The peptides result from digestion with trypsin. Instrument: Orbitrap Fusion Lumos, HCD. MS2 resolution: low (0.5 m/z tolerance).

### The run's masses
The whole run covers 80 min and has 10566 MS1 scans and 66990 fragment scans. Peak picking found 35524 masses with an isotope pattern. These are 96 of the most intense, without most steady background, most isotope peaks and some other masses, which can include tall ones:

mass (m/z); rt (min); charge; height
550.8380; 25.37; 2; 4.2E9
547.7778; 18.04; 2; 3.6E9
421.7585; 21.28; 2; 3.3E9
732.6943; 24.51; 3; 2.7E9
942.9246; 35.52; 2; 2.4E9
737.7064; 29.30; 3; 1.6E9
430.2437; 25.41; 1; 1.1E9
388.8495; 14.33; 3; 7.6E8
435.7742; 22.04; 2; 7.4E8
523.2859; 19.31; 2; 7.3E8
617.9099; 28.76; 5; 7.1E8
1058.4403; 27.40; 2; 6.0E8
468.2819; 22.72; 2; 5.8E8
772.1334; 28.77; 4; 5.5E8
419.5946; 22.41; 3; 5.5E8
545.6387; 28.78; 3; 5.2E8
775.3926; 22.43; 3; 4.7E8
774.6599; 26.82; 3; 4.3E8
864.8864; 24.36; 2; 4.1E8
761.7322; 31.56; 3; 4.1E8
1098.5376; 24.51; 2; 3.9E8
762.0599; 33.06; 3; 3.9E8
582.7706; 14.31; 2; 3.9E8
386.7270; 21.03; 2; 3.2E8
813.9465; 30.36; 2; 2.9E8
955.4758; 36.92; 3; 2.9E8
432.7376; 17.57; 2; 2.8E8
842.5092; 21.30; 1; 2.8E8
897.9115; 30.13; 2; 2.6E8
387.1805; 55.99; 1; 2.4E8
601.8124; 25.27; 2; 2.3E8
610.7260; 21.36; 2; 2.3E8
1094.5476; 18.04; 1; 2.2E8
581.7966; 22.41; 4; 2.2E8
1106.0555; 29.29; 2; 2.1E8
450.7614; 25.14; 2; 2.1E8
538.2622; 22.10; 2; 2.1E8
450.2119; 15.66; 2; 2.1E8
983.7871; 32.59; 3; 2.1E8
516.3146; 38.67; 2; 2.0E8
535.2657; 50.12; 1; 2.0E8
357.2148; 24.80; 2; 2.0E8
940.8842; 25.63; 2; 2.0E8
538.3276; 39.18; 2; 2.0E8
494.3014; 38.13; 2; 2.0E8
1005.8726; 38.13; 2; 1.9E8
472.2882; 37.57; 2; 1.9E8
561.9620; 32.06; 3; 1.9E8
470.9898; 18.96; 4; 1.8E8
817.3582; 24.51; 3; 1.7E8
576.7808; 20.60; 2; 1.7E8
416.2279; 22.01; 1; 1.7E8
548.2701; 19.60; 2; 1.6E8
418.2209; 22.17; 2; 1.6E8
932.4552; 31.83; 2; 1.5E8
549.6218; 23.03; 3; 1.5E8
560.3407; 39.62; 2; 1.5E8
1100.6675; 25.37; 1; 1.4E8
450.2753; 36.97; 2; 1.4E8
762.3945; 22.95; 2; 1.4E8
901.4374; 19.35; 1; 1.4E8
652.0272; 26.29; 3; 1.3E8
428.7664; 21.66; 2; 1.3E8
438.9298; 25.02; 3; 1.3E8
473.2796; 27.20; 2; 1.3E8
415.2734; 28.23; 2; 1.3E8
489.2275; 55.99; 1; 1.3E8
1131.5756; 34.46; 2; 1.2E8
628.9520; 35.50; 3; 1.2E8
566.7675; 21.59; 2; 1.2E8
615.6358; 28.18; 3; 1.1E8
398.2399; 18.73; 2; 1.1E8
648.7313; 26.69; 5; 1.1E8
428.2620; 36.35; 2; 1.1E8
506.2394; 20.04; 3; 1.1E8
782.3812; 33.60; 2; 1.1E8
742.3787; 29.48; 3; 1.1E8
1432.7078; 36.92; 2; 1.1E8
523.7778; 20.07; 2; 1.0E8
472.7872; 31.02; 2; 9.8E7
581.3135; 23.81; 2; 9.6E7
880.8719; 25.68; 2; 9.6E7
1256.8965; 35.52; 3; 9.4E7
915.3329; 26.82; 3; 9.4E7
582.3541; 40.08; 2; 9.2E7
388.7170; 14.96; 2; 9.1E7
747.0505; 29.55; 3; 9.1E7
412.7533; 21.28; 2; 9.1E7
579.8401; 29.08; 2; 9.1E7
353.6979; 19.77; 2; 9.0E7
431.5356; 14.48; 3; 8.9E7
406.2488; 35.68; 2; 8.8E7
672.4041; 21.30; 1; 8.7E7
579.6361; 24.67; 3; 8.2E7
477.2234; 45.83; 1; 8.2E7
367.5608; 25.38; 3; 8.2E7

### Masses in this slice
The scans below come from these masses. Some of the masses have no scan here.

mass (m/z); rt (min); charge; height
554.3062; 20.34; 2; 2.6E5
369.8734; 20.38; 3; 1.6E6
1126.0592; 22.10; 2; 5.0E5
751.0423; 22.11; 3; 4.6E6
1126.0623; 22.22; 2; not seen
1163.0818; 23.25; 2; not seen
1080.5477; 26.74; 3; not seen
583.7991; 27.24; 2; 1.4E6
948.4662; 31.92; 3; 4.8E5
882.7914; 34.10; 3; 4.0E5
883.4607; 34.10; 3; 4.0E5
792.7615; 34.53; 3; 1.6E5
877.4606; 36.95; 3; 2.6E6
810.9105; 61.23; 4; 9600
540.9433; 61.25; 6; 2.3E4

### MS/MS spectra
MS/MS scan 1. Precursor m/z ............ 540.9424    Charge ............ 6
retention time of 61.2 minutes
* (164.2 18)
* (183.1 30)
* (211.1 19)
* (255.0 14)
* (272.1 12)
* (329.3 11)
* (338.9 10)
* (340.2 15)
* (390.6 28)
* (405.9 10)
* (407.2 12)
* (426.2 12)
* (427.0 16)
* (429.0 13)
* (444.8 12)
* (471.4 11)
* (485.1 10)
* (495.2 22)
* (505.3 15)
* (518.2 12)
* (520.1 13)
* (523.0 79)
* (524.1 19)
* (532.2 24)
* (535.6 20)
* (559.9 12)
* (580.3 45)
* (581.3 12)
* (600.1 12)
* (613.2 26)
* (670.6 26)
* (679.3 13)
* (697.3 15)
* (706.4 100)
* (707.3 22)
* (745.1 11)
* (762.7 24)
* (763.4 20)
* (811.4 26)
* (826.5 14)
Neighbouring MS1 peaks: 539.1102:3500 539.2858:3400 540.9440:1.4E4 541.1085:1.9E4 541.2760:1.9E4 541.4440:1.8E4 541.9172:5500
Rank 1: RTPPAGVFYQGWSATPIAN[Deamidated]GSLGHDIHHPR, probability 0.85
Fragment matches: 272.1 is y2, 340.2 is b7 2+, 495.2 is b9 2+ or a5, 505.3 is b5-H2O, 523.0 is b5, 524.1 is b5 isotope, 580.3 is b6, 581.3 is b6 isotope, 679.3 is b7, 706.4 is y13 2+, 811.4 is y15 2+, 826.5 is b8

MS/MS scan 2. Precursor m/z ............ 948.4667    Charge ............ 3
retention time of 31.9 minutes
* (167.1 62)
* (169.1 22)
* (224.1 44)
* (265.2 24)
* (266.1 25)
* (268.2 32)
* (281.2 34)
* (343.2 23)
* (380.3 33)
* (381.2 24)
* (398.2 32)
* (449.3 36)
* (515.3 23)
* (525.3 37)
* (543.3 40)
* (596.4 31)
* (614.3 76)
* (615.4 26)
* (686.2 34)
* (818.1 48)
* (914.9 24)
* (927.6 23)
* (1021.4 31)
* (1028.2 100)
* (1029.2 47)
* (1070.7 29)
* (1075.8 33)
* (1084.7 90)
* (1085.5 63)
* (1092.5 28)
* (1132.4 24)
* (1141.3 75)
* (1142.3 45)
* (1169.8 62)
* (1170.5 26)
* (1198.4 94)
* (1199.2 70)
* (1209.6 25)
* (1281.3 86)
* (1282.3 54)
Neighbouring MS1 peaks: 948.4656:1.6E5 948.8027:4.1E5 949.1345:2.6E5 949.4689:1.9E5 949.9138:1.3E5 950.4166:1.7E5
Rank 1: VDKTVAPSTC[Carboxymethyl]SKPTC[Carboxymethyl]PPPELLGGPSVF, probability 0.90
Fragment matches: 265.2 is y2, 343.2 is b3, 449.3 is y4, 515.3 is a5, 525.3 is b5-H2O, 543.3 is b5, 596.4 is b6-H2O, 614.3 is b6, 615.4 is b6 isotope, 818.1 is b15 2+, 914.9 is b17 2+, 1028.2 is b19 2+, 1084.7 is b20 2+, 1132.4 is b21-H2O 2+ or b21-NH3 2+, 1141.3 is b21 2+, 1169.8 is b22 2+, 1198.4 is b23 2+, 1209.6 is y12, 1281.3 is b25-H2O 2+

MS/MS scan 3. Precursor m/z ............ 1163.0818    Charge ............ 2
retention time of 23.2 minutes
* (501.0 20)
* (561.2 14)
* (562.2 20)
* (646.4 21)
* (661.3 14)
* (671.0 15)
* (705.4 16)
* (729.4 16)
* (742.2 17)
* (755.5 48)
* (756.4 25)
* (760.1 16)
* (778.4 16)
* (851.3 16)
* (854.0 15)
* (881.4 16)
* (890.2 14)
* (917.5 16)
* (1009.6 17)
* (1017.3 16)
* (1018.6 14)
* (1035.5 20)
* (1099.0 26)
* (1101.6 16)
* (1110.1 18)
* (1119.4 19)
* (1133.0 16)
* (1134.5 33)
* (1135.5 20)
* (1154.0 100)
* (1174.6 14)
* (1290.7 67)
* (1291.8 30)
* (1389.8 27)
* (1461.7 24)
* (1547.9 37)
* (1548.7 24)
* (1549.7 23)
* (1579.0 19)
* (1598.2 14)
Rank 1: KYSQGN[Deamidated]VSAVGVTYDGHTALTR, probability 0.45; or KYSQ[Deamidated]GNVSAVGVTYDGHTALTR, probability 0.35
Fragment matches, assuming the first: 661.3 is b6-H2O, 755.5 is y7, 756.4 is y7 isotope, 778.4 is b7, 881.4 is y17 2+, 1018.6 is b10-NH3, 1035.5 is b10, 1099.0 is y21 2+, 1134.5 is y10, 1135.5 is y10 isotope, 1154.0 is precursor-H2O 2+, 1174.6 is b12-NH3, 1290.7 is y12, 1291.8 is y12 isotope, 1389.8 is y13, 1547.9 is y15, 1548.7 is y15 isotope

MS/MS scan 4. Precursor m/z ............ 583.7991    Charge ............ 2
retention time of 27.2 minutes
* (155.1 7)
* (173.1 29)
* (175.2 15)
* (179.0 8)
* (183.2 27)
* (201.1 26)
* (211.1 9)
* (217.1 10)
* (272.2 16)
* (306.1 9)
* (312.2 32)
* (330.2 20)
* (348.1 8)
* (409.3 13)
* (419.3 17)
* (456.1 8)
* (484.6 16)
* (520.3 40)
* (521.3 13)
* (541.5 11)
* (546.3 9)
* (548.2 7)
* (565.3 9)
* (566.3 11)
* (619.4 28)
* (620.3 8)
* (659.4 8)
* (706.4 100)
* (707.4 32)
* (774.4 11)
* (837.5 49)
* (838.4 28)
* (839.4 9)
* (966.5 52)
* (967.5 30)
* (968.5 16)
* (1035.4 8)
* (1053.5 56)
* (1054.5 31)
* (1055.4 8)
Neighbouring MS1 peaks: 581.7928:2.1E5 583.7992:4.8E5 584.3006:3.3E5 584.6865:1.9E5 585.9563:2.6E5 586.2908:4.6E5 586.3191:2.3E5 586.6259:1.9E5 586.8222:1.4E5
Rank 1: LSEMSVTLMR, probability 0.99
Fragment matches: 173.1 is a2, 175.2 is y1, 183.2 is b2-H2O, 201.1 is b2, 306.1 is y2, 312.2 is b3-H2O, 330.2 is b3, 419.3 is y3, 520.3 is y4, 521.3 is y4 isotope, 548.2 is b5, 619.4 is y5, 620.3 is y5 isotope, 706.4 is y6, 707.4 is y6 isotope, 837.5 is y7, 838.4 is y7 isotope, 966.5 is y8, 967.5 is y8 isotope, 1035.4 is y9-H2O, 1053.5 is y9, 1054.5 is y9 isotope

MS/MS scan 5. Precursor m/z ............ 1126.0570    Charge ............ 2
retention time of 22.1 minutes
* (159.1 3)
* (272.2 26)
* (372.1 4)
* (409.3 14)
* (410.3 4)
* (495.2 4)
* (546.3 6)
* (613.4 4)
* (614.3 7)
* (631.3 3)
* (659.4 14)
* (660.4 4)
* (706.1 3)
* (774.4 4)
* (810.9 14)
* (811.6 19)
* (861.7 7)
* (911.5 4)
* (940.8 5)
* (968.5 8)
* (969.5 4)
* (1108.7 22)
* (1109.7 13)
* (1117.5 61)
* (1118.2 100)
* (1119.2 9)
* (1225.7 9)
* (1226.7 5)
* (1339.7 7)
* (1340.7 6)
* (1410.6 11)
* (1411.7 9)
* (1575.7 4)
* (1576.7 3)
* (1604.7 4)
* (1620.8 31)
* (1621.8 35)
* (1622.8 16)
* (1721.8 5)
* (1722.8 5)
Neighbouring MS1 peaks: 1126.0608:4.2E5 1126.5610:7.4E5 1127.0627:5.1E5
Compared with scan 1, the neutral mass is about 989.51 Da lighter. Recurring here: scan 1's y2, y13 2+ and y15 2+.
Rank 1: QGWSATPIANGSLGHDIHHPR, probability 0.99
Fragment matches: 159.1 is W immonium, 272.2 is y2, 372.1 is b3, 409.3 is y3, 410.3 is y3 isotope, 546.3 is y4, 614.3 is b6-NH3, 631.3 is b6, 659.4 is y5, 660.4 is y5 isotope, 706.1 is y13 2+, 774.4 is y6, 810.9 is y15 2+, 861.7 is y16 2+, 911.5 is y7, 940.8 is y18 2+, 968.5 is y8, 969.5 is y8 isotope, 1117.5 is precursor-H2O 2+, 1225.7 is y11, 1226.7 is y11 isotope, 1339.7 is y12, 1340.7 is b14, 1410.6 is y13, 1411.7 is y13 isotope, 1575.7 is b16-NH3, 1576.7 is b16-NH3 isotope, 1620.8 is y15, 1621.8 is y15 isotope, 1721.8 is y16, 1722.8 is y16 isotope

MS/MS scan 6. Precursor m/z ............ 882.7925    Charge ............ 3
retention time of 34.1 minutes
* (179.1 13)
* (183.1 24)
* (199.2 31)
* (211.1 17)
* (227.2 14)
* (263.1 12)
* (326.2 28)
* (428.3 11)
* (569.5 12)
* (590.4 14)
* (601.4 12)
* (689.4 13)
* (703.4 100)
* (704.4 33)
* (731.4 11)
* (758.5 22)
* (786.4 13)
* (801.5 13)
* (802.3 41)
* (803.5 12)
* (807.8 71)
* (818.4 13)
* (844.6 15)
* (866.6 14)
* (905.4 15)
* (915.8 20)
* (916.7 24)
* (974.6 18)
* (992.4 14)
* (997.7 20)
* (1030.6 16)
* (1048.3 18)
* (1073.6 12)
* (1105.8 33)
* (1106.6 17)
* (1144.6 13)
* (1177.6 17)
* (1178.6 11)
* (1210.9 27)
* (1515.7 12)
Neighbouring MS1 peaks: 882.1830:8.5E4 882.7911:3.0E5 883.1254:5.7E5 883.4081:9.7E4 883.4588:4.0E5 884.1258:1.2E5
Rank 1: LLPLDTYVESPAAVM[Oxidation]DLVPSDKEK, probability 0.90
Fragment matches: 199.2 is a2, 227.2 is b2, 703.4 is y6, 704.4 is y6 isotope, 758.5 is y14 2+, 802.3 is y7 or y15 2+, 807.8 is y22 3+, 866.6 is y16 2+ or b16 2+, 915.8 is y17 2+, 997.7 is y18 2+, 1030.6 is y9, 1048.3 is y19 2+, 1105.8 is y20 2+, 1177.6 is y10, 1178.6 is y10 isotope, 1210.9 is y22 2+, 1515.7 is y14

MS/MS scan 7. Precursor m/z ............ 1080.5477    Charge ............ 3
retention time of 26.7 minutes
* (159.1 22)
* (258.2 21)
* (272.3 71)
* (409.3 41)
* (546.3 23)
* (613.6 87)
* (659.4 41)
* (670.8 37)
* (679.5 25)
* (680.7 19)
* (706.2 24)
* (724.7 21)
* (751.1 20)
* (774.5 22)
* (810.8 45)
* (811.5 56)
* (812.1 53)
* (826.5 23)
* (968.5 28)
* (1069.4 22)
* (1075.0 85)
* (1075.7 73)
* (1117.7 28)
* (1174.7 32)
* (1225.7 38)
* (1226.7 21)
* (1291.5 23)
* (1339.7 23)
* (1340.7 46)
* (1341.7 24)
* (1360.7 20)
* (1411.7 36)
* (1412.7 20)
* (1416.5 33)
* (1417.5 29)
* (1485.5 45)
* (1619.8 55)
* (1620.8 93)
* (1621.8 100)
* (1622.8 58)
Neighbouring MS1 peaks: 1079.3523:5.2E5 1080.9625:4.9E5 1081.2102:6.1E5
Compared with scan 1, this peptide measures about 0.99 Da lighter. The peaks in common include scan 1's b7, b8, y2 and y13 2+.
Rank 1: RTPPAGVFYQGWSATPIANGSLGHDIHHPR, probability 0.99
Fragment matches: 159.1 is W immonium, 258.2 is b2, 272.3 is y2, 409.3 is y3, 546.3 is y4, 613.6 is y11 2+, 659.4 is y5, 679.5 is b7, 706.2 is y13 2+, 724.7 is b13 2+, 751.1 is y21 3+ or b14-H2O 2+, 774.5 is y6, 810.8 is b15 2+ or y15 2+, 826.5 is b8, 968.5 is y8, 1117.7 is b10, 1174.7 is b11, 1225.7 is y11, 1226.7 is y11 isotope, 1291.5 is b25 2+, 1339.7 is y12, 1360.7 is b12, 1416.5 is b27 2+, 1619.8 is b15, 1620.8 is y15, 1621.8 is y15 isotope

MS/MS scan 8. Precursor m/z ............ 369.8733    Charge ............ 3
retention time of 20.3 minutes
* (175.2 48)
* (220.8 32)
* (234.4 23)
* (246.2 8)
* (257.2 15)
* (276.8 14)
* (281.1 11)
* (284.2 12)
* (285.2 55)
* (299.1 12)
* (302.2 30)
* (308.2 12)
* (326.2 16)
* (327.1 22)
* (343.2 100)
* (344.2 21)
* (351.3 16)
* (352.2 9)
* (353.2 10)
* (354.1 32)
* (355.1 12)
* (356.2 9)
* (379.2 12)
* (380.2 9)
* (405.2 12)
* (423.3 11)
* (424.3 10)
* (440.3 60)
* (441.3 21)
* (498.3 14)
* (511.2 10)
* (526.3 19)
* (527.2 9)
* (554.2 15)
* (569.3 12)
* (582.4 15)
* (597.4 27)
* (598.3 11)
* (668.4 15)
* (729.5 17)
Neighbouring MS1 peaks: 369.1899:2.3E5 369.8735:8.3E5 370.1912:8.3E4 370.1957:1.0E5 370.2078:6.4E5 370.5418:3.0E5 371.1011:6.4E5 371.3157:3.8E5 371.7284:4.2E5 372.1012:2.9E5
Rank 1: AGIHFAAPPAR, probability 0.99
Fragment matches: 175.2 is y1, 220.8 is y4 2+, 246.2 is y2, 343.2 is y3, 351.3 is a4, 379.2 is b4, 440.3 is y4, 441.3 is y4 isotope, 511.2 is y5, 526.3 is b5, 527.2 is b5 isotope, 582.4 is y6, 597.4 is b6, 598.3 is b6 isotope, 668.4 is b7, 729.5 is y7

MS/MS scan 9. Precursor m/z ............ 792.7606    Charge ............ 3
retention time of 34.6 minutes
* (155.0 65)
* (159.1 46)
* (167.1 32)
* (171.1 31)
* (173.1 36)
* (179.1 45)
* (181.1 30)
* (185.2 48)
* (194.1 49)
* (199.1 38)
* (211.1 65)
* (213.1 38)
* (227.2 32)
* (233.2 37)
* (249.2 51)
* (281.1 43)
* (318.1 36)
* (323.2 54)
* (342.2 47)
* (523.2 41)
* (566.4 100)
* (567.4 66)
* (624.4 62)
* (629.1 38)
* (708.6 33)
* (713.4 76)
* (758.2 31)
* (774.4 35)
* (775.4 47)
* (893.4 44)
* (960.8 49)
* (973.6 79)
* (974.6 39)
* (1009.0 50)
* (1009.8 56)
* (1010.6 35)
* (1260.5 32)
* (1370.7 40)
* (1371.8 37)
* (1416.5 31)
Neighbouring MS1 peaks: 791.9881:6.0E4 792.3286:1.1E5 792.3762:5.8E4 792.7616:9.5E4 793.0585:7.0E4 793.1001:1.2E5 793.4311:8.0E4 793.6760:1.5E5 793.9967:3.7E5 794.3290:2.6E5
Rank 1: PTC[Carboxymethyl]PPPELLGGPSVFIFPPKPK, probability 0.90
Fragment matches: 171.1 is a2, 181.1 is b2-H2O, 199.1 is b2, 566.4 is y5, 629.1 is y11 2+, 713.4 is y6, 893.4 is b8, 960.8 is y18 2+, 973.6 is y8, 974.6 is y8 isotope, 1009.0 is y19 2+, 1370.7 is y13, 1371.8 is y13 isotope

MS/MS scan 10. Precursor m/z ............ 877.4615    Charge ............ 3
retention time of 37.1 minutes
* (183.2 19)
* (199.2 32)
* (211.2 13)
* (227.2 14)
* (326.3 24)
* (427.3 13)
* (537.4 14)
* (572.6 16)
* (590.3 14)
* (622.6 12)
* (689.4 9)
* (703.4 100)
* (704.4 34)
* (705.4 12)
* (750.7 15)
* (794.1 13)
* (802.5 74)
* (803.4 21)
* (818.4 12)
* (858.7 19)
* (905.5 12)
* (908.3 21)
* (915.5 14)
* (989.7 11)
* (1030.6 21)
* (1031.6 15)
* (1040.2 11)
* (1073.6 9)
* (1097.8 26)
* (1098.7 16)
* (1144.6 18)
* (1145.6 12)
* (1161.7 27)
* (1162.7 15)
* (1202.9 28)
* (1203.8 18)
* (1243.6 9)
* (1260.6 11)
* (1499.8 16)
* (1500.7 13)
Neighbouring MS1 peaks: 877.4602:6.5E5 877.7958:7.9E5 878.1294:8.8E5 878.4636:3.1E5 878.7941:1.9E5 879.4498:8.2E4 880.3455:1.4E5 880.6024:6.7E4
Against scan 6, the neutral mass is about 15.99 Da lighter. The peaks in common include scan 6's b2, y6 and y9. Shifted by that mass, divided by the ion's charge: that scan's y10 to 1161.7, y14 to 1499.8, y14 2+ to 750.7, y17 2+ to 908.3, y18 2+ to 989.7.
Rank 1: LLPLDTYVESPAAVMDLVPSDKEK, probability 0.99
Fragment matches: 199.2 is a2, 227.2 is b2, 703.4 is y6, 704.4 is y6 isotope, 750.7 is y14 2+, 794.1 is y15 2+, 802.5 is y7, 803.4 is y7 isotope, 858.7 is y16 2+ or b16 2+, 908.3 is y17 2+, 915.5 is y8 or b8, 989.7 is y18 2+, 1030.6 is y9, 1031.6 is y9 isotope, 1040.2 is y19 2+, 1097.8 is y20 2+, 1144.6 is y10-NH3, 1145.6 is y10-NH3 isotope, 1161.7 is y10, 1162.7 is y10 isotope, 1202.9 is y22 2+, 1243.6 is y11-NH3, 1260.6 is y11, 1499.8 is y14, 1500.7 is y14 isotope

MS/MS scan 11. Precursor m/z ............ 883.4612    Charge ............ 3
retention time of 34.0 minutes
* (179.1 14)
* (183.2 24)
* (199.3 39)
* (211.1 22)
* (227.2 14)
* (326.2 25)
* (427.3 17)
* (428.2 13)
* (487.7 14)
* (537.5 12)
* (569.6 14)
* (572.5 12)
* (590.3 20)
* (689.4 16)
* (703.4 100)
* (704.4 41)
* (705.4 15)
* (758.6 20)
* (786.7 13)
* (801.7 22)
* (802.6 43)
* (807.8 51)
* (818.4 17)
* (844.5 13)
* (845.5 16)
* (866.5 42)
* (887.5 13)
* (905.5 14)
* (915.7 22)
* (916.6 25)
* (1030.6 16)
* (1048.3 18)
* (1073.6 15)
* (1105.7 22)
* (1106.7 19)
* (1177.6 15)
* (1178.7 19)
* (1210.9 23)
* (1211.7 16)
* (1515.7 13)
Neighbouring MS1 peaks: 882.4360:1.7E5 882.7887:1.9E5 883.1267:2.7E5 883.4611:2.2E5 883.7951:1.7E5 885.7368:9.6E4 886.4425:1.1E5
Rank 1: LLPLDTYVESPAAVM[Oxidation]DLVPSDKEK as its M+2 isotope, probability 0.90
Fragment matches: 199.3 is a2, 227.2 is b2, 703.4 is y6, 704.4 is y6 isotope, 758.6 is y14 2+, 801.7 is y22-H2O 3+ or y15 2+, 802.6 is y7, 807.8 is y22 3+, 845.5 is y23 3+, 866.5 is y16 2+ or b16 2+, 915.7 is y8 or b8, 1030.6 is y9, 1048.3 is y19 2+, 1105.7 is y20 2+, 1177.6 is y10, 1210.9 is y22 2+, 1515.7 is y14

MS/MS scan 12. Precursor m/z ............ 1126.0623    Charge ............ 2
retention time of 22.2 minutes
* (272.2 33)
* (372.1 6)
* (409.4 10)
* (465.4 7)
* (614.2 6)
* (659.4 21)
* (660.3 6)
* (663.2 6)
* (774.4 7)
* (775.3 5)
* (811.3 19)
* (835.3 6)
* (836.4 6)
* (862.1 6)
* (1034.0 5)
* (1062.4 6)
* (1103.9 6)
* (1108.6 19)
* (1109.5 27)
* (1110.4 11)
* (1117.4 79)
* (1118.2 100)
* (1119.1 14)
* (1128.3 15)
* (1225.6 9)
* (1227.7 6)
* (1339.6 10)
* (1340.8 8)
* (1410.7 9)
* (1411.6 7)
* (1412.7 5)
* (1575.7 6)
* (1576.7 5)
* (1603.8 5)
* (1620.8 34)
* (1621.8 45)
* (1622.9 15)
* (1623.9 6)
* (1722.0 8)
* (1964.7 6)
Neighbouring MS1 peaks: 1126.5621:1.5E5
The same precursor as scan 5 and at about the same time. Shared peaks include scan 5's y5, y6, y11, y12, y13, y15, y15 2+ and y16.
Rank 1: QGWSATPIANGSLGHDIHHPR, probability 0.99
Fragment matches: 272.2 is y2, 372.1 is b3, 409.4 is y3, 614.2 is b6-NH3, 659.4 is y5, 660.3 is y5 isotope, 774.4 is y6, 811.3 is y15 2+, 1117.4 is precursor-H2O 2+, 1225.6 is y11, 1339.6 is y12, 1410.7 is y13, 1411.6 is y13 isotope, 1575.7 is b16-NH3, 1576.7 is b16-NH3 isotope, 1603.8 is y15-NH3, 1620.8 is y15, 1722.0 is y16

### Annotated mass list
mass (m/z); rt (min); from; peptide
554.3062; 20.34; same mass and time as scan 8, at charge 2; AGIHFAAPPAR
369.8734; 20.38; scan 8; AGIHFAAPPAR
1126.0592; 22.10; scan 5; QGWSATPIANGSLGHDIHHPR
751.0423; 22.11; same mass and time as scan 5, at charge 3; QGWSATPIANGSLGHDIHHPR
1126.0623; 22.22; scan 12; QGWSATPIANGSLGHDIHHPR
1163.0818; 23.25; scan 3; KYSQGN[Deamidated]VSAVGVTYDGHTALTR (only a guess)
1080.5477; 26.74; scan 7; RTPPAGVFYQGWSATPIANGSLGHDIHHPR
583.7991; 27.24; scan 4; LSEMSVTLMR
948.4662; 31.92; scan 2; VDKTVAPSTC[Carboxymethyl]SKPTC[Carboxymethyl]PPPELLGGPSVF
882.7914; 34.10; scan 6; LLPLDTYVESPAAVM[Oxidation]DLVPSDKEK
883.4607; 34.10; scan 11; LLPLDTYVESPAAVM[Oxidation]DLVPSDKEK as its M+2 isotope
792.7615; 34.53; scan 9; PTC[Carboxymethyl]PPPELLGGPSVFIFPPKPK
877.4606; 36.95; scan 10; LLPLDTYVESPAAVMDLVPSDKEK
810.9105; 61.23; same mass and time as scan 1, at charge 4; RTPPAGVFYQGWSATPIAN[Deamidated]GSLGHDIHHPR
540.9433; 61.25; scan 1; RTPPAGVFYQGWSATPIAN[Deamidated]GSLGHDIHHPR